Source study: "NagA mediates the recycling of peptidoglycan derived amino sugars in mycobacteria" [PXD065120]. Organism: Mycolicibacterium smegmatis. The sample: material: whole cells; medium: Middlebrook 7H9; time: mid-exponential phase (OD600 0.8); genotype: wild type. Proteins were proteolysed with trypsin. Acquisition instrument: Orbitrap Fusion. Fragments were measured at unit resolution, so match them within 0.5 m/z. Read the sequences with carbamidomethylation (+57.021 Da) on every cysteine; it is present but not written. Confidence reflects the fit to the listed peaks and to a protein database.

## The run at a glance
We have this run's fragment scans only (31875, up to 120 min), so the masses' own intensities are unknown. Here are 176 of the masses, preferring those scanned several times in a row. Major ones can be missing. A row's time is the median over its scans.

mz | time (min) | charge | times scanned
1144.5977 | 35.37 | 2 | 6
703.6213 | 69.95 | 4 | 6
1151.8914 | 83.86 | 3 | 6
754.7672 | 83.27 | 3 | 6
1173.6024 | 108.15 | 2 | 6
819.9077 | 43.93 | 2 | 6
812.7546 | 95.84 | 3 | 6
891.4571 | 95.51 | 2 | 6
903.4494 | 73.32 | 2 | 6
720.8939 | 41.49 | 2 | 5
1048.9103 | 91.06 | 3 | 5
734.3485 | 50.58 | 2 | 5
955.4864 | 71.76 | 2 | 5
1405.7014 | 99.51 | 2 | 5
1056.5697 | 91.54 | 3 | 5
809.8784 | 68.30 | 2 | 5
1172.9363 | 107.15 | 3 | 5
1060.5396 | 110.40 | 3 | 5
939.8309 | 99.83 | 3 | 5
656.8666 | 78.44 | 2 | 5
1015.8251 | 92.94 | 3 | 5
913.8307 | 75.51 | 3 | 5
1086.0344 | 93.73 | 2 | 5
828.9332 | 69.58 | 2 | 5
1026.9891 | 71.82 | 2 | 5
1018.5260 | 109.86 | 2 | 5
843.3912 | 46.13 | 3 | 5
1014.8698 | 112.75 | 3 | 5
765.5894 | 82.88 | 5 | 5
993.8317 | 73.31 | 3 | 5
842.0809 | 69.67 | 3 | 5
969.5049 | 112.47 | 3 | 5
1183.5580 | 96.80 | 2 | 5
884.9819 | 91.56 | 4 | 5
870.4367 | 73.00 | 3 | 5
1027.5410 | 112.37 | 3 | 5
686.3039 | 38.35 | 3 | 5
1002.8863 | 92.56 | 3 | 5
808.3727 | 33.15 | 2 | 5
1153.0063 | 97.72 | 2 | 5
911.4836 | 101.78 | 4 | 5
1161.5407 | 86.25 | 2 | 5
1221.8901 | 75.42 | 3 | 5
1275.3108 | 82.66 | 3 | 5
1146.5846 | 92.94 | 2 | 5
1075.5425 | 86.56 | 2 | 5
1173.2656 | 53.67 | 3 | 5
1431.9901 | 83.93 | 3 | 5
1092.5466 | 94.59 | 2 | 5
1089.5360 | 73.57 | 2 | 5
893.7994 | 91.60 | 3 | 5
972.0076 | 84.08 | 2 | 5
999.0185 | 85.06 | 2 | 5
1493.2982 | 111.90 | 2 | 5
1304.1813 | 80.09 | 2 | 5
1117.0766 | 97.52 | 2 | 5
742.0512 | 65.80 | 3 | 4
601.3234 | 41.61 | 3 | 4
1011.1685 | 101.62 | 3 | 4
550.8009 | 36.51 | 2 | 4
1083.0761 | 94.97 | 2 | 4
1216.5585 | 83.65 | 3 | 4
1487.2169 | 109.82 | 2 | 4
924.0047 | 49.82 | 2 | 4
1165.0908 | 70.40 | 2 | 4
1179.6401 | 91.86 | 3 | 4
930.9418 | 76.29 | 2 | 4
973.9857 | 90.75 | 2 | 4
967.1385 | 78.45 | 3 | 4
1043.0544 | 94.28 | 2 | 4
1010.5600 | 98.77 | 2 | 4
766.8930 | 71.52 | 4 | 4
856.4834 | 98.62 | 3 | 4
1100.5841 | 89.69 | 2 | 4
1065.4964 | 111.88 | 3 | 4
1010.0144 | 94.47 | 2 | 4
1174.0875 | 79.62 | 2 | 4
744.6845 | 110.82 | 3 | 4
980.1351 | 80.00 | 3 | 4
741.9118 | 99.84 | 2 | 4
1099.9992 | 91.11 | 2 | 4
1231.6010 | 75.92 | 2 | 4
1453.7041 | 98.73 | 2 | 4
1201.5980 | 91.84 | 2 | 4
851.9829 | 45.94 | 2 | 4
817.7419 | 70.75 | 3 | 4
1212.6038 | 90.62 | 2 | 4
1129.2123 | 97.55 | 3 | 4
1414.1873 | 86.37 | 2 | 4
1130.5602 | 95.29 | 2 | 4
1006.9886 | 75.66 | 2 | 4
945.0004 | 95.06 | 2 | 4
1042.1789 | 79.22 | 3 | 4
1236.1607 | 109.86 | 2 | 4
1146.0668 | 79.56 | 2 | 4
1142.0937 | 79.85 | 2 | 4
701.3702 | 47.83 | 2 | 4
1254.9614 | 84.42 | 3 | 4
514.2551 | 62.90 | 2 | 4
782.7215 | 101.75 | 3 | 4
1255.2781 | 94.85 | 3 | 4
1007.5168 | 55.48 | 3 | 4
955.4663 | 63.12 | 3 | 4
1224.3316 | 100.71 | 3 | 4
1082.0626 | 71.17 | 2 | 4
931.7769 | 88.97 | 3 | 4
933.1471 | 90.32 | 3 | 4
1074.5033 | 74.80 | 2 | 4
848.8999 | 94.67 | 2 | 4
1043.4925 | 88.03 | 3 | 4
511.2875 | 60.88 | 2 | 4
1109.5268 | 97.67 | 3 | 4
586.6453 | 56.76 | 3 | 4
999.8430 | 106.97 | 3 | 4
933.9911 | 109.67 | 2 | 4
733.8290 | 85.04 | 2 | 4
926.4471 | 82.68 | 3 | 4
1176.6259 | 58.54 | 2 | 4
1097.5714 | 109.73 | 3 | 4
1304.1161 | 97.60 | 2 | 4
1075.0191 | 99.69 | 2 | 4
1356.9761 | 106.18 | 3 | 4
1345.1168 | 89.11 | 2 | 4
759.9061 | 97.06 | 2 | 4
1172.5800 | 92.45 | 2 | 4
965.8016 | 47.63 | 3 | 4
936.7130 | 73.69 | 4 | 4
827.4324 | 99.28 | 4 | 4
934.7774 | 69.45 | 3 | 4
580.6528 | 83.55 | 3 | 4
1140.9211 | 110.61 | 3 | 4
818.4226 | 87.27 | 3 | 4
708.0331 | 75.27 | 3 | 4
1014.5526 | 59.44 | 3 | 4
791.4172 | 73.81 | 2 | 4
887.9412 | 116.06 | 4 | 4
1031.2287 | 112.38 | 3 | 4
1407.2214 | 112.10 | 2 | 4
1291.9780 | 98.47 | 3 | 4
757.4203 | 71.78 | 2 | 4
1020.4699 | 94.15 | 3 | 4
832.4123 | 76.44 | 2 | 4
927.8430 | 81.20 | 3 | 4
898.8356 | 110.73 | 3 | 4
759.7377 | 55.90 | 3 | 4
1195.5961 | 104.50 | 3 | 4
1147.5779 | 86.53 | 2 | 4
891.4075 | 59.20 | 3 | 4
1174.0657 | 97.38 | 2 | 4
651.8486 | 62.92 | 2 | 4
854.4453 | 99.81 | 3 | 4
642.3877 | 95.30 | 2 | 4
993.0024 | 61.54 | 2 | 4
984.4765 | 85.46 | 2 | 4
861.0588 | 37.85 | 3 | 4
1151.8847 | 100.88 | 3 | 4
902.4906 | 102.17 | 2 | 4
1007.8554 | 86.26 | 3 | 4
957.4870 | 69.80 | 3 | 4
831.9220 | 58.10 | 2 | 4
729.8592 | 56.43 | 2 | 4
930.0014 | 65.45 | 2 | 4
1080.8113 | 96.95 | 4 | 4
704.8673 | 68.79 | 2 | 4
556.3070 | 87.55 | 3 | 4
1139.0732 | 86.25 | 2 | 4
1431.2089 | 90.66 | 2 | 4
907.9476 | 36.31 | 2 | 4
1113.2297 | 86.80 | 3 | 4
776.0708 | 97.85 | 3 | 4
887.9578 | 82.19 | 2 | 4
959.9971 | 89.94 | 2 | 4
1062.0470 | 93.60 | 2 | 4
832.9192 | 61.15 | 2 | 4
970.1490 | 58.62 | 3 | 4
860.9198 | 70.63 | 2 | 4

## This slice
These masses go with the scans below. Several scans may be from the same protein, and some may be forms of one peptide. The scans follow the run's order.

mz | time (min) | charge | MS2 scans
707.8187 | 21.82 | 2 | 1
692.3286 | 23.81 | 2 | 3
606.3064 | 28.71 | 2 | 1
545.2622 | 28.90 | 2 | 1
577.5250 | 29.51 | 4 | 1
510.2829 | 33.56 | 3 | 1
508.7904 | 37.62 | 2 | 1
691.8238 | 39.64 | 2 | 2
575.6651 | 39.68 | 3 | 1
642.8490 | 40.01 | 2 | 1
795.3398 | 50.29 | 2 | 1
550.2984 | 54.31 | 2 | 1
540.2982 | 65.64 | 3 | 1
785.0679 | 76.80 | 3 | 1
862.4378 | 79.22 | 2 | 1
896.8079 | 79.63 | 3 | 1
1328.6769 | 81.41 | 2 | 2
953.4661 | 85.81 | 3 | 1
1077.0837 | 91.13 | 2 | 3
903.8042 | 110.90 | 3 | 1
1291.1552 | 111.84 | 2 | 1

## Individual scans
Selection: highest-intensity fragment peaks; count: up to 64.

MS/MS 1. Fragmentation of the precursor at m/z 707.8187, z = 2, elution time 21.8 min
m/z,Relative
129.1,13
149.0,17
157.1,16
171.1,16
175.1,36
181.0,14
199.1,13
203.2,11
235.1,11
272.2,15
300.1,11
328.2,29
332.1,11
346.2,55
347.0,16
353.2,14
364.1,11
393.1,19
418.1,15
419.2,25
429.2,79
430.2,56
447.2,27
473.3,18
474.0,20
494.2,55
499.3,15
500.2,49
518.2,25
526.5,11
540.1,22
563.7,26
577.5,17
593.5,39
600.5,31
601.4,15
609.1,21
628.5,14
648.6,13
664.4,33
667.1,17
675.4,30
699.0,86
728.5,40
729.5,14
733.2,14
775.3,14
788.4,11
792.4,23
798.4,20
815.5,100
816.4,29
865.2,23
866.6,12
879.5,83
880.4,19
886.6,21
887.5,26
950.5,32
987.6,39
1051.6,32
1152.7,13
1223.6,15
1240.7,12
Ion assignments:
y1-18 157.1
y1 175.1
b2-18 199.1
b3-18 346.2
b3 364.1
y3 393.1
b4-18 447.2
y4 494.2
b5-18 518.2
y10^2 526.5
y5 593.5
y6 664.4
prec-18^2 699.0
b7-18 733.2
y7 792.4
y8 879.5
y8 13C 880.4
y9 950.5
y10 1051.6
b12 1240.7
Peptide matches:
1. ESM[+15.9949]TASQAVTAM[+15.9949]R (prob. 99%)

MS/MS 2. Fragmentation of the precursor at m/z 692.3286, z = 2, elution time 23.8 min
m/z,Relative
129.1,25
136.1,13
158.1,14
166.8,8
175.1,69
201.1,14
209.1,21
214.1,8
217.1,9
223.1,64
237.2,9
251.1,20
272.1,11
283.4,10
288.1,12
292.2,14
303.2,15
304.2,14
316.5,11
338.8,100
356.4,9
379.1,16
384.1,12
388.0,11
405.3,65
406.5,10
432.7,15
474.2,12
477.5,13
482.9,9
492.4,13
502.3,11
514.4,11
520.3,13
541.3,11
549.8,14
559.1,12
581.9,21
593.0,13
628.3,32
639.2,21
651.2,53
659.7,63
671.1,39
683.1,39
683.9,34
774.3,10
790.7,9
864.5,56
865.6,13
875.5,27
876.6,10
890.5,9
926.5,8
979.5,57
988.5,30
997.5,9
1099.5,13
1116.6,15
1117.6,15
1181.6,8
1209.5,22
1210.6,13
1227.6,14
Ion assignments:
imm Y 136.1
y1-17 158.1
y1 175.1
a2 223.1
b2 251.1
y2 304.2
y5^2 338.8
b3 379.1
y3 405.3
b7^2 432.7
b4-18 474.2
b4 492.4
y4 520.3
prec-18^2 683.1
b7 864.5
b7 13C 865.6
b8 979.5
y8-17 988.5
y9-17 1116.6
a10 1181.6
b10 1209.5
b10 13C 1210.6
Peptide matches:
1. SYQLTDRDTER (prob. 99%)

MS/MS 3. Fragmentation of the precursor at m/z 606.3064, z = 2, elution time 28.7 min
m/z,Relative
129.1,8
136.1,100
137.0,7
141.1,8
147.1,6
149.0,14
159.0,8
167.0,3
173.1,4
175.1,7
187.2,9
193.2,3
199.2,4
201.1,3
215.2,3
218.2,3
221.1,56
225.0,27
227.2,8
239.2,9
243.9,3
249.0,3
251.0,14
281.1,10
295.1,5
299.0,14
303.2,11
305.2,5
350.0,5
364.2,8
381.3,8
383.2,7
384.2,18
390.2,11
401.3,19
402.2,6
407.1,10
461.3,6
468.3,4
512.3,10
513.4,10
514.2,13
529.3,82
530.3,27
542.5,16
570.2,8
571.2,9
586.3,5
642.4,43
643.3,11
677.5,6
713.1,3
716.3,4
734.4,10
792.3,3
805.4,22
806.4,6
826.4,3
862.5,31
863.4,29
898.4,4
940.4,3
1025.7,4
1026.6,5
Ion assignments:
y1-18 129.1
imm Y 136.1
y1 147.1
a2 159.0
b2 187.2
y2 303.2
b3 350.0
b4-17 390.2
b4 407.1
y4-17 512.3
y4 529.3
y4 13C 530.3
b5 570.2
y5 642.4
y5 13C 643.3
y6 805.4
y6 13C 806.4
y7 862.5
y8 1025.7
Peptide matches:
1. ADYGYIPERK (prob. 99%)

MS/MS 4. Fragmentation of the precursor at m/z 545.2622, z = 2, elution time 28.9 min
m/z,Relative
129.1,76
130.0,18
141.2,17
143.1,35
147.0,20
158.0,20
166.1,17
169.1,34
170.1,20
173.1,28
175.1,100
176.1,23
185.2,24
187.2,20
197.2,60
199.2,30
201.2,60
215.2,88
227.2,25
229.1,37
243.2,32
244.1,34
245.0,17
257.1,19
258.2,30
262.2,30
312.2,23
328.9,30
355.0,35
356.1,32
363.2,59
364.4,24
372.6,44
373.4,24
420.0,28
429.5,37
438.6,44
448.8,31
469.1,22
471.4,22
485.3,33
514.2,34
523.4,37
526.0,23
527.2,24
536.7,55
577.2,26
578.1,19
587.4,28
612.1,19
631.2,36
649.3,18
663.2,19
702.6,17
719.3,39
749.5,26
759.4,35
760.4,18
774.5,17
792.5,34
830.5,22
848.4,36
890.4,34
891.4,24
Ion assignments:
a2 141.2
b2 169.1
y1 175.1
y2 262.2
prec-18^2 536.7
y8-18 774.5
y8 792.5
Peptide matches:
1. APESAEATASR (prob. 35%)
2. other (prob. 65%)

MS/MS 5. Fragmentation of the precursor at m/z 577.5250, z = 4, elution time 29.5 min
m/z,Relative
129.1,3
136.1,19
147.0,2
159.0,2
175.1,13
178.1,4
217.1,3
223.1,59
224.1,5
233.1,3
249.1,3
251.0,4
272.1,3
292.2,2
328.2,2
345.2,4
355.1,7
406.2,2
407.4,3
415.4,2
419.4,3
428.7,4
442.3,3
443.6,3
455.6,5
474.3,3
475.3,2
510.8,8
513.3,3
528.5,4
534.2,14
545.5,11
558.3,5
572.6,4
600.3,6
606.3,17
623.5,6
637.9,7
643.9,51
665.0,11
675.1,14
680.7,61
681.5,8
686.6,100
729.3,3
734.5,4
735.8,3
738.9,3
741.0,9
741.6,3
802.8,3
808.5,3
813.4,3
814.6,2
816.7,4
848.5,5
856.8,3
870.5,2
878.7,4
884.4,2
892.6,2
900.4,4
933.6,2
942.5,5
Ion assignments:
imm Y 136.1
y1 175.1
a2 223.1
b2-18 233.1
b2 251.0
y3 345.2
y13^3 534.2
y5 545.5
y16^3 643.9
y11^2 665.0
y17^3 686.6
y18^3 741.0
y7 813.4
y8 942.5
Peptide matches:
1. SYQLTDRDTEREHMAEAVR (prob. 99%)

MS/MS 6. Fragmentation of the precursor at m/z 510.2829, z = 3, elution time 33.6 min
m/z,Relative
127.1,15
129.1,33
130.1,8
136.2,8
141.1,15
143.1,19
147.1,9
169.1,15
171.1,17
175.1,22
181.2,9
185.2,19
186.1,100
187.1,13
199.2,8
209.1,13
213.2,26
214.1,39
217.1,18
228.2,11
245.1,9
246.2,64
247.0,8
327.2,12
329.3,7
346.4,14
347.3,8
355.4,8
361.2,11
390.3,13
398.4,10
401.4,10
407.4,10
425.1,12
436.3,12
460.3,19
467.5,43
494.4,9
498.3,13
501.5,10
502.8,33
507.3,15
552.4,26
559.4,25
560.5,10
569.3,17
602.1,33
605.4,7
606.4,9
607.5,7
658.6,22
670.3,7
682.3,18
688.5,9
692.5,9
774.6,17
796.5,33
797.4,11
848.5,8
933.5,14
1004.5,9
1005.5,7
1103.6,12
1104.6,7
Ion assignments:
y1 175.1
y3^2 181.2
a2 186.1
b2 214.1
y2-18 228.2
y2 246.2
b3 327.2
y3 361.2
y8^2 467.5
y4 498.3
y9^2 502.8
b10-18^2 or b5-18 507.3
y10^2 552.4
y5 569.3
y11^2 602.1
y12^2 658.6
y6 682.3
y7 796.5
y7 13C 797.4
y8 933.5
y9 1004.5
y9 13C 1005.5
y10 1103.6
y10 13C 1104.6
Peptide matches:
1. NVIVVAHNLAHDAR (prob. 99%)

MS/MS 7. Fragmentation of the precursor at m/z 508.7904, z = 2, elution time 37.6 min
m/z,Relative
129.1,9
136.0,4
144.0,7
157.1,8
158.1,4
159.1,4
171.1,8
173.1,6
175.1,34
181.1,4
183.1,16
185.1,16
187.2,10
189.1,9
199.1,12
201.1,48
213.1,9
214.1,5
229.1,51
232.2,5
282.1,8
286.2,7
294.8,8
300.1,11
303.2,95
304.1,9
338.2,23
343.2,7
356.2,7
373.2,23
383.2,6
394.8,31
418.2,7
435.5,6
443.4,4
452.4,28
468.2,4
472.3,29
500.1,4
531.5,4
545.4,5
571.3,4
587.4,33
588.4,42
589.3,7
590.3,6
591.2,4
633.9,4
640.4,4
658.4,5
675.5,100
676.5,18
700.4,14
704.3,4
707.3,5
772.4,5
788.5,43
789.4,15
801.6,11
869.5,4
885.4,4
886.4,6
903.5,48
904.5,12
Ion assignments:
y1-18 157.1
y1 175.1
a2 201.1
b2 229.1
y5^2 294.8
y2 303.2
y6^2 338.2
y7^2 394.8
y3 418.2
y8^2 452.4
b5-18 468.2
y4 531.5
y5 588.4
y5 13C 589.3
y6-17 658.4
y6 675.5
y6 13C 676.5
y7 788.5
y7 13C 789.4
y8-18 885.4
y8-17 886.4
y8 903.5
y8 13C 904.5
Peptide matches:
1. IDLSGLDKR (prob. 99%)

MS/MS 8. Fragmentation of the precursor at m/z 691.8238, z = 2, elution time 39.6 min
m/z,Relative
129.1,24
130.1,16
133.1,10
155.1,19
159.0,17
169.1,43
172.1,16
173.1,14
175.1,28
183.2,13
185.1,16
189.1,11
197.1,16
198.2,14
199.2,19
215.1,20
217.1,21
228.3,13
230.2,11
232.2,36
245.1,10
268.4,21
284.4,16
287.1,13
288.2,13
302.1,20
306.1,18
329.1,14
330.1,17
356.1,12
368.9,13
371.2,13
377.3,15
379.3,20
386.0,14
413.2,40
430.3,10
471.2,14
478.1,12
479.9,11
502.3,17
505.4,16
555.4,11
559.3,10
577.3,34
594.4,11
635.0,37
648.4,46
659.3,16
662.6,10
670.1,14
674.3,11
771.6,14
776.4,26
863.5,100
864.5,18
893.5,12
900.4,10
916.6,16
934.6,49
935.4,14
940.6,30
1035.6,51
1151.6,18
Ion assignments:
y1 175.1
a2 189.1
b2 217.1
y2-18 288.2
y2 306.1
b3-18 330.1
y3 377.3
y4 478.1
y5-18 559.3
y5 577.3
y6 648.4
y7 776.4
y8 863.5
y8 13C 864.5
y9 934.6
y9 13C 935.4
y10 1035.6
Peptide matches:
1. ESMTASQAVTAMR (prob. 99%)

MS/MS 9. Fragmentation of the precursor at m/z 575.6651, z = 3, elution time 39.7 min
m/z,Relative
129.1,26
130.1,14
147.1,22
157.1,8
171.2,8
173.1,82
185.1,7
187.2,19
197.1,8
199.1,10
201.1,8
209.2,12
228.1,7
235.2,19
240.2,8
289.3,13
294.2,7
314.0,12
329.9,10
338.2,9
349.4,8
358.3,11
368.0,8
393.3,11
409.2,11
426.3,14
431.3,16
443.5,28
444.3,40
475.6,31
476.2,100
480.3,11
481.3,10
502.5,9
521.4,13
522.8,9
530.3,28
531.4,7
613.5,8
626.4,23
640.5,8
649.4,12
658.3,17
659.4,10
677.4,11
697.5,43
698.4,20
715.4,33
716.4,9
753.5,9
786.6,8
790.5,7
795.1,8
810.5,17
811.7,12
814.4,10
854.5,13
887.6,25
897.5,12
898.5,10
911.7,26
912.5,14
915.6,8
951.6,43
Ion assignments:
y1-18 129.1
y1 147.1
y2-17 201.1
b2 235.2
y3 289.3
b6^2 329.9
b7^2 358.3
y4 426.3
b4 431.3
b5 530.3
b5 13C 531.4
y6 626.4
b6 658.3
y7 697.5
b7 715.4
b7 13C 716.4
y8 810.5
b8 814.4
b9-18 897.5
y9 911.7
y9 13C 912.5
b9 915.6
Peptide matches:
1. HPPVVQGVTLASLHAAK (prob. 99%)

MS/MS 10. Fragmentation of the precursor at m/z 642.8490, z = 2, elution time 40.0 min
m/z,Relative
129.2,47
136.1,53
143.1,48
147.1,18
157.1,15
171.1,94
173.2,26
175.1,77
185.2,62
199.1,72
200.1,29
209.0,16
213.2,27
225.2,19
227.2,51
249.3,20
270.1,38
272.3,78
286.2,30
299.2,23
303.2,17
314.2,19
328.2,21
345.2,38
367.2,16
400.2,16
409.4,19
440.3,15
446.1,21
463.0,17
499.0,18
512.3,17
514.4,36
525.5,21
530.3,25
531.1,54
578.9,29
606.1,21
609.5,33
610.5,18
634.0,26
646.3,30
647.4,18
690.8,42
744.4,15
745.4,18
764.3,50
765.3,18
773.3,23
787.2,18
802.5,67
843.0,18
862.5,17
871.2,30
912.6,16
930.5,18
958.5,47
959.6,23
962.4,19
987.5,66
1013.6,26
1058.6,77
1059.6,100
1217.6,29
Ion assignments:
y1-18 157.1
y1 175.1
a2 199.1
b2 227.2
a3 270.1
y3-17 328.2
y3 345.2
a6 512.3
prec-18^2 634.0
y6 646.3
y7 745.4
y8 802.5
y9 930.5
y10 987.5
y11 1058.6
Peptide matches:
1. LLAGQGVDADAVR (prob. 99%)

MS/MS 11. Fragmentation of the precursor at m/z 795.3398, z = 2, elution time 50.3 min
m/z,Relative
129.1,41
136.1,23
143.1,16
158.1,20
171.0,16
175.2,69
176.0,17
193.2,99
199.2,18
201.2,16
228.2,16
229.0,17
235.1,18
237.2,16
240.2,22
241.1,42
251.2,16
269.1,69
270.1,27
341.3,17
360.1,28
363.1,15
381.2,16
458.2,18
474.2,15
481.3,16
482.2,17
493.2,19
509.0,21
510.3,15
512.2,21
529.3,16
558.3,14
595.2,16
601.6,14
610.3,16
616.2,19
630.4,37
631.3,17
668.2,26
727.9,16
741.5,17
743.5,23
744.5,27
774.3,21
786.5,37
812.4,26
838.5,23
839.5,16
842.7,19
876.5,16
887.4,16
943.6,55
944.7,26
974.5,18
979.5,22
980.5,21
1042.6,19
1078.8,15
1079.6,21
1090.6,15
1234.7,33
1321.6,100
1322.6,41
Ion assignments:
imm Y 136.1
y1-17 158.1
y1 175.2
a2 241.1
b2-18 251.2
b2 269.1
y4 482.2
b5 616.2
y6 774.3
prec-18^2 786.5
y7 887.4
y8 974.5
b8 979.5
b9-18 1090.6
y10 1234.7
y11 1321.6
y11 13C 1322.6
Peptide matches:
1. HMSMESLYEYGSR (prob. 99%)

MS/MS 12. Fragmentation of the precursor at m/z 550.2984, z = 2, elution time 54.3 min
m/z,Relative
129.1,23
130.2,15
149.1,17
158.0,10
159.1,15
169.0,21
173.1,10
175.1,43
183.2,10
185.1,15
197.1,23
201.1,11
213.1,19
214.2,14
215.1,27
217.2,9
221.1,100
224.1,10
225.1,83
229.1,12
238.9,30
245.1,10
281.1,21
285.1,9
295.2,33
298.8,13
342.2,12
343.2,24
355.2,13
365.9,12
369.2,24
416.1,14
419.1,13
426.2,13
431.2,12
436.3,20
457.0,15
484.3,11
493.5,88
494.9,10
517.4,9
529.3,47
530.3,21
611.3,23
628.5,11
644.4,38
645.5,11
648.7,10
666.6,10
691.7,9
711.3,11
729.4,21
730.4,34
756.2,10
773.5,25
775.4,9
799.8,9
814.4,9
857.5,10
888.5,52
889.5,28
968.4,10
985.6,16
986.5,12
Ion assignments:
imm W 159.1
y1 175.1
a2 215.1
b2-18 225.1
y2-17 229.1
y3 343.2
y4 529.3
y4 13C 530.3
y5-17 611.3
y5 628.5
y6-18 711.3
y6 729.4
y8 857.5
Peptide matches:
1. ELGATVWPAR (prob. 95%)

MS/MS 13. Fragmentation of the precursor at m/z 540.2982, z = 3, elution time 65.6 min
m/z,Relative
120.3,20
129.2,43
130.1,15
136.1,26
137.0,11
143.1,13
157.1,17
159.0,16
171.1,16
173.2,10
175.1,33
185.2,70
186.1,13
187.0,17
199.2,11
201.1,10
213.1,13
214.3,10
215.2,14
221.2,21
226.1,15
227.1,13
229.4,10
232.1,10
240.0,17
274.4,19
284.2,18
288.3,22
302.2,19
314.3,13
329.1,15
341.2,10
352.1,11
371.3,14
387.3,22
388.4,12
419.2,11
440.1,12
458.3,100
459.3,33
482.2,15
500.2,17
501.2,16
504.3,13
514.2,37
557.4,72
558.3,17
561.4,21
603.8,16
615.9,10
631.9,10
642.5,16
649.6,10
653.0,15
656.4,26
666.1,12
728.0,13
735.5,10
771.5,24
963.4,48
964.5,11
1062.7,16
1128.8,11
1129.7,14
Ion assignments:
imm Y 136.1
y1 175.1
b3 371.3
y3 387.3
y4 458.3
y4 13C 459.3
b8^2 or b4-17 482.2
y5 557.4
y5 13C 558.3
y6 656.4
y7 771.5
b8 963.4
b8 13C 964.5
Peptide matches:
1. KLEQYGEDVVALVR (prob. 99%)

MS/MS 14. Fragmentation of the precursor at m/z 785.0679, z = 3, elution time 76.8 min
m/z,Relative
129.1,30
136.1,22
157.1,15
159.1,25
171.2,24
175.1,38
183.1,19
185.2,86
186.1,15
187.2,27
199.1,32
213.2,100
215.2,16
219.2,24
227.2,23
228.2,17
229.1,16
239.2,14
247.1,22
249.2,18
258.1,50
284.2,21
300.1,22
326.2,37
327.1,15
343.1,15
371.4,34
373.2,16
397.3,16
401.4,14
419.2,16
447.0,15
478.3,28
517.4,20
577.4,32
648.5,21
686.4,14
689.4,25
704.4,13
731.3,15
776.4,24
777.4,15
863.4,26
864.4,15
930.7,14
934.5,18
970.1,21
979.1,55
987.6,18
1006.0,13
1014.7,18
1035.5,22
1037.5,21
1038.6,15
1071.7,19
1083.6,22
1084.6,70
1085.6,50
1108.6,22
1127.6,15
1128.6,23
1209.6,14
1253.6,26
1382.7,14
Compared with scan 8, this peptide measures about 970.55 Da heavier. Shared peaks include scan 8's y1, y4, y5, y6, y7, y8, y9 and y10.
Ion assignments:
y1-18 157.1
y1 175.1
a2 185.2
b4^2 199.1
b2 213.2
b3 326.2
b4 397.3
y4 478.3
y5 577.4
y6 648.5
y7 776.4
y7 13C 777.4
y8 863.4
y8 13C 864.4
y17^2 930.7
y9 934.5
y18-18^2 970.1
y18^2 979.1
y19^2 1014.7
y10 1035.5
b10-17 1083.6
y12 1253.6
y13 1382.7
Peptide matches:
1. IVLAPDSFKESMTASQAVTAMR (prob. 99%)

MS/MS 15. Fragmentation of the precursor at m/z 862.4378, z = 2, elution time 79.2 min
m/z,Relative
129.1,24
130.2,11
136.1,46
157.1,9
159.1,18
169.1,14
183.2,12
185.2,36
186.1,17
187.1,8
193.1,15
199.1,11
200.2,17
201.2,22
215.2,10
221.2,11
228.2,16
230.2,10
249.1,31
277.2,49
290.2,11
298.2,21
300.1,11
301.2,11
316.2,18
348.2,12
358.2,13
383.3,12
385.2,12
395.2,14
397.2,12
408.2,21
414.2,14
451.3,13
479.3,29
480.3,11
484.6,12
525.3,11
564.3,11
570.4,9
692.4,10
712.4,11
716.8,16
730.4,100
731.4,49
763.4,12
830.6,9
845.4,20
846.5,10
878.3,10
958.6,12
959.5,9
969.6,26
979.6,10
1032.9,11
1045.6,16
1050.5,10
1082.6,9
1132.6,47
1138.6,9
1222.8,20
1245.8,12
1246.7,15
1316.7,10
Ion assignments:
y1-18 157.1
y2-18 228.2
a2 249.1
b2 277.2
b3 408.2
a4 451.3
b4 479.3
b4 13C 480.3
a5 564.3
y8-18 712.4
y8 730.4
y8 13C 731.4
y9 845.4
y9 13C 846.5
y10 958.6
y10 13C 959.5
y11 1045.6
y12 1132.6
y13 1245.8
y14 1316.7
Peptide matches:
1. YLMAISSLDPTSAGAAR (prob. 99%)

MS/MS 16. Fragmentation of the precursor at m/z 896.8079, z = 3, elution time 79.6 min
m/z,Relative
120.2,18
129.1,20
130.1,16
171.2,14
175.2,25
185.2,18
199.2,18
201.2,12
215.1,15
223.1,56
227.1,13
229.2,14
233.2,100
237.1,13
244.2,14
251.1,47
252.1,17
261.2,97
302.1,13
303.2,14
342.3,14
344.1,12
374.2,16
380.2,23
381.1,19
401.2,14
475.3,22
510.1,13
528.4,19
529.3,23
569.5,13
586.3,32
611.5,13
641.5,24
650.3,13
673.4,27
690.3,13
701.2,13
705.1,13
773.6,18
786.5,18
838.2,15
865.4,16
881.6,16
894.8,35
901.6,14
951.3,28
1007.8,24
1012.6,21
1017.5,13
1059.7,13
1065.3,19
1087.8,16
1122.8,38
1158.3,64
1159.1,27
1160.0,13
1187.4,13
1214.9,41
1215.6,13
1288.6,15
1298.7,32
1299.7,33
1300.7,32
Ion assignments:
imm F 120.2
y1-18 129.1
b4^2 223.1
a2 233.2
b2 261.2
y2 303.2
b3 374.2
y3-17 401.2
y5 586.3
y6 673.4
y7 786.5
y15^2 838.2
y16^2 894.8
b8 901.6
y17^2 951.3
y18^2 1007.8
y19^2 1065.3
y20^2 1122.8
y21^2 1158.3
y22^2 1214.9
y23^2 1288.6
Peptide matches:
1. LFIADDLLLQESEGKTELSPADRK (prob. 99%)

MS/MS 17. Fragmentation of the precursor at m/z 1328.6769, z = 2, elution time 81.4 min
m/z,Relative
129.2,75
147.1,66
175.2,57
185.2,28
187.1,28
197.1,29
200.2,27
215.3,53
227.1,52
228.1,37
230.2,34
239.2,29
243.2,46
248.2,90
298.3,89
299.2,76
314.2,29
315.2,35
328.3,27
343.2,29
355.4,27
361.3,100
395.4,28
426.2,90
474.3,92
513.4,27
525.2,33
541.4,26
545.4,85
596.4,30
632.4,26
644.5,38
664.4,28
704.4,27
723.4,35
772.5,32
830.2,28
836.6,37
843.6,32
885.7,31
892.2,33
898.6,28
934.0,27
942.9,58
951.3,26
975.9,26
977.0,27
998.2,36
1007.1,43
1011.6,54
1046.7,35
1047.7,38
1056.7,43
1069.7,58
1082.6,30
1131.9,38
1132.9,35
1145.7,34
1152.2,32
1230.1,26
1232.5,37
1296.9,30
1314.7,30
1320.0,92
Ion assignments:
y1-18 129.2
y1 147.1
a2 215.3
b2 243.2
y2 248.2
a3 328.3
y3-18 343.2
y3 361.3
b4-18 395.4
y4 474.3
a5 513.4
b5 541.4
y5 545.4
y6 644.5
b6 704.4
y7 772.5
y8 843.6
y17^2 892.2
b18^2 942.9
y19^2 977.0
b19^2 1007.1
b9 1011.6
b20^2 1056.7
y10 1069.7
y13 1314.7
prec-18^2 1320.0
Peptide matches:
1. EILGQYGLHDTDTGSPEAQVALLTK (prob. 99%)

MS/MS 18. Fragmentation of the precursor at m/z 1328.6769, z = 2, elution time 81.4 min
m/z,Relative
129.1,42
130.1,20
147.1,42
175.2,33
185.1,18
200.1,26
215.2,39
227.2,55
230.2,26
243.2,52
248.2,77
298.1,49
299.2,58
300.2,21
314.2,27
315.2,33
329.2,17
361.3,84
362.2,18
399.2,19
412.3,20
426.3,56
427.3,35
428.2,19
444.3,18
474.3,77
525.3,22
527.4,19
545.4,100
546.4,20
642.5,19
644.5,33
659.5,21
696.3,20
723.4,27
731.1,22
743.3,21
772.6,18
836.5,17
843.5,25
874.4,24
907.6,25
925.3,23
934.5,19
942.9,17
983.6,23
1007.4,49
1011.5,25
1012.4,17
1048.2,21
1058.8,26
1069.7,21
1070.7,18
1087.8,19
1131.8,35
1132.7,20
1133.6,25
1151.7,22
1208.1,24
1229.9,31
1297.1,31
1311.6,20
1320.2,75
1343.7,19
The same precursor as scan 17 and at about the same time. The peaks in common include scan 17's y2, y3, y4, y5, y6, y7, y8 and y10.
Ion assignments:
y1-18 129.1
y1 147.1
a2 215.2
y2-18 230.2
b2 243.2
y2 248.2
y3 361.3
y3 13C 362.2
y4 474.3
y5-18 527.4
y5 545.4
y5 13C 546.4
y6 644.5
b7-18 743.3
y7 772.6
y8 843.5
b8 874.4
b17^2 907.6
a9 983.6
b9 1011.5
b9 13C 1012.4
y20^2 1058.8
y10 1069.7
Peptide matches:
1. EILGQYGLHDTDTGSPEAQVALLTK (prob. 99%)

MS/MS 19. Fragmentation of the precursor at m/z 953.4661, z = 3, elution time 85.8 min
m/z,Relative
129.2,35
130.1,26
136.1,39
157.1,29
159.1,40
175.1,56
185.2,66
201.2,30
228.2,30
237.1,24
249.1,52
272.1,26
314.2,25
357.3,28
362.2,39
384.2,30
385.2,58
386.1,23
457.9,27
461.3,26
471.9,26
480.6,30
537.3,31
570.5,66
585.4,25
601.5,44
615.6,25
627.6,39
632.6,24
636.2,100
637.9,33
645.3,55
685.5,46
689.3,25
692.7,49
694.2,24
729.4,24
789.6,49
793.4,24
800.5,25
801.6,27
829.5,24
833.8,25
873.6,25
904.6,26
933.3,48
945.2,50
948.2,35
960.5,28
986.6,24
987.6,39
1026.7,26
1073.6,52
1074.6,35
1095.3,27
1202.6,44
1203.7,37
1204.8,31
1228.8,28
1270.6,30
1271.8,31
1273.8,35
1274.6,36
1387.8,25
Ion assignments: no ion series assigned
Peptide matches: unknown

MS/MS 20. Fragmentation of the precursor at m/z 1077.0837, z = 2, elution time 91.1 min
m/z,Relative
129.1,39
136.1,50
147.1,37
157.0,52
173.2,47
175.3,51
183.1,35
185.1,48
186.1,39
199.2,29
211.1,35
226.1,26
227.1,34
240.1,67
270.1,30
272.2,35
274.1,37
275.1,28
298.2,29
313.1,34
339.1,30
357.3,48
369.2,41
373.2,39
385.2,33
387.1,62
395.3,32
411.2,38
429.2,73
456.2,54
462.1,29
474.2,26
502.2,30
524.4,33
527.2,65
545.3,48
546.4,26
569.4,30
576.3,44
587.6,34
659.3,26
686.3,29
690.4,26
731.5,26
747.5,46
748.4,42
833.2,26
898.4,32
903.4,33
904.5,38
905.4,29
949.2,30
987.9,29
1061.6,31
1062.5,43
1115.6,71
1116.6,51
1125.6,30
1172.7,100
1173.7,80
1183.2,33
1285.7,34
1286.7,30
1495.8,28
Ion assignments:
y1-18 129.1
y1 147.1
b2 185.1
b3 272.2
b4-18 369.2
b4 387.1
y4-18 411.2
y4 429.2
b6-18 569.4
y5 576.3
y9 904.5
y12 1115.6
y12 13C 1116.6
y13 1172.7
y13 13C 1173.7
y14 1285.7
y14 13C 1286.7
y16 1495.8
Peptide matches:
1. IASDVTAPLLGPGGASAVFGPQK (prob. 99%)

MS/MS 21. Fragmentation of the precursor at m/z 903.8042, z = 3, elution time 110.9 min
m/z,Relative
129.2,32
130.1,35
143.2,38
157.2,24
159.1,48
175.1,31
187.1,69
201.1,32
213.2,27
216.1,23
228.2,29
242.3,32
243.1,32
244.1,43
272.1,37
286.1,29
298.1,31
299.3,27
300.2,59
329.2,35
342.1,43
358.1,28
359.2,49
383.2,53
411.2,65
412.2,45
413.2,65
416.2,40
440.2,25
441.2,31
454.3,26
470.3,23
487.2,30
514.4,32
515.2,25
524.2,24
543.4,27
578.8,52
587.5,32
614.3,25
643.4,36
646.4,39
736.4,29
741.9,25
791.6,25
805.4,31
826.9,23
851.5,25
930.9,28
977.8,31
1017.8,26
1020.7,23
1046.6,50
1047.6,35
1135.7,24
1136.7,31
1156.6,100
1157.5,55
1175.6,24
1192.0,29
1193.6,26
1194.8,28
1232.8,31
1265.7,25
Ion assignments:
imm W 159.1
a2 216.1
b2 244.1
b3 359.2
b4 416.2
y6 587.5
b6 614.3
y11 1156.6
Peptide matches:
1. GWDGVVDAIDEIVAIPEDIDAAAVKK (prob. 90%)

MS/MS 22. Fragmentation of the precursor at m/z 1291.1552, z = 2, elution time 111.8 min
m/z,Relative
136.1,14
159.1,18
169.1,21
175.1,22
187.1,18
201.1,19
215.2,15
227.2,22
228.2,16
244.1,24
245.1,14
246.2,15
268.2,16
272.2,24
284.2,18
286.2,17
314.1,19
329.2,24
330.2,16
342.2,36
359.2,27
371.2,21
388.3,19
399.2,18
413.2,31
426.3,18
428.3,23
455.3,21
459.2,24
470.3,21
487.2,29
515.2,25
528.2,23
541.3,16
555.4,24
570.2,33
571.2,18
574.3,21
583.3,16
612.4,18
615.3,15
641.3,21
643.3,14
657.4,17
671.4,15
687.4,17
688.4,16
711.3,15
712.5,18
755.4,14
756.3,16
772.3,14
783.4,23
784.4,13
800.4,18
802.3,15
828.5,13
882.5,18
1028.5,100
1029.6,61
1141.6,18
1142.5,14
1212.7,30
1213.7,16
Relative to scan 21, the neutral mass is about 128.09 Da lighter. Recurring here: that scan's b2 and b3. Shifted by that mass: that scan's y6 to 459.2 (y5 here).
Ion assignments:
imm W 159.1
b2 244.1
y2 246.2
b3 359.2
y4-17 371.2
y4 388.3
y5 459.2
a5 487.2
b5 515.2
y6 574.3
y7 687.4
b7-18 711.3
b8 800.4
y8 802.3
y10 or b10 1028.5
y11 1141.6
y11 13C 1142.5
y12 1212.7
y12 13C 1213.7
Peptide matches:
1. GWDGVVDAIDEIVAIPEDIDAAAVK (prob. 99%)

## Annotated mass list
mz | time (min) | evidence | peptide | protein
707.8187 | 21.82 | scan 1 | ESM[+15.9949]TASQAVTAM[+15.9949]R | Glycerate kinase (A0QVC7)
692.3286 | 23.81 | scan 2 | SYQLTDRDTER | Polysaccharide deacetylase family protein (A0R473)
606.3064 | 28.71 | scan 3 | ADYGYIPERK | Glycerate kinase (A0QVC7)
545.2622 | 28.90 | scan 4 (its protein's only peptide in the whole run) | APESAEATASR (only a guess) | Alpha-(1->6)-mannopyranosyltransferase A (I7FPF3), if the peptide is right (rests on one peptide)
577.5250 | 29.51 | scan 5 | SYQLTDRDTEREHMAEAVR | Polysaccharide deacetylase family protein (A0R473)
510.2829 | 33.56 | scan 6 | NVIVVAHNLAHDAR | ATP-dependent protease ATP-binding subunit ClpC2 (I7G7G0)
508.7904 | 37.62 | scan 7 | IDLSGLDKR | Glycerate kinase (A0QVC7)
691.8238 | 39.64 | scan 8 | ESMTASQAVTAMR | Glycerate kinase (A0QVC7)
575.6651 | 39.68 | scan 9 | HPPVVQGVTLASLHAAK | ATP-dependent DNA helicase UvrD2 (A0QTT0)
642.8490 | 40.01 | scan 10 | LLAGQGVDADAVR | ATP-dependent protease ATP-binding subunit ClpC2 (I7G7G0)
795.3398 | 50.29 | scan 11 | HMSMESLYEYGSR | Polysaccharide deacetylase family protein (A0R473)
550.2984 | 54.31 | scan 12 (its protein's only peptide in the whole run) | ELGATVWPAR | Glycerol operon regulatory protein (A0QU95) (rests on one peptide)
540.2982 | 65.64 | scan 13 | KLEQYGEDVVALVR | ATP-dependent DNA helicase UvrD2 (A0QTT0)
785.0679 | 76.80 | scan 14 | IVLAPDSFKESMTASQAVTAMR | Glycerate kinase (A0QVC7)
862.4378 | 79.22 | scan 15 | YLMAISSLDPTSAGAAR | Beta-lactamase (A0R788)
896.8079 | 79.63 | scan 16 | LFIADDLLLQESEGKTELSPADRK | Beta-lactamase (A0R788)
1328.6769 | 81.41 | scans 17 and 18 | EILGQYGLHDTDTGSPEAQVALLTK | rpsO
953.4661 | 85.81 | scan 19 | unknown | -
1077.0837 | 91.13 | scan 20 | IASDVTAPLLGPGGASAVFGPQK | Glycerate kinase (A0QVC7)
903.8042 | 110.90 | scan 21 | GWDGVVDAIDEIVAIPEDIDAAAVKK | Primosomal protein (I7G4K7)
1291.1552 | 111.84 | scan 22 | GWDGVVDAIDEIVAIPEDIDAAAVK | Primosomal protein (I7G4K7)

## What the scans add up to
- Scans 1, 3, 7, 8, 14 and 20: 5 peptides of Glycerate kinase (MSMEG_2528, A0QVC7). These scans cover residues 3-24, 75-84, 174-182 and 190-212 of its 374 residues.
- Scans 2, 5 and 11: 3 peptides of Polysaccharide deacetylase family protein (MSMEG_5728, A0R473). These scans cover residues 65-77 and 129-147 of its 299 residues.
- Scans 6 and 10: 2 peptides of ATP-dependent protease ATP-binding subunit ClpC2 (MSMEI_2723, I7G7G0). These scans cover residues 108-121 and 145-157 of its 244 residues.
- Scans 9 and 13: 2 peptides of ATP-dependent DNA helicase UvrD2 (MSMEG_1952, A0QTT0). These scans cover residues 499-515 and 695-708 of its 716 residues.
- Scans 15 and 16: 2 peptides of Beta-lactamase (MSMEG_6822, A0R788). These scans cover residues 110-133 and 271-287 of its 303 residues.
- Scans 21 and 22: 2 peptides of Primosomal protein (MSMEI_1644, I7G4K7). These scans cover residues 167-192 of its 431 residues.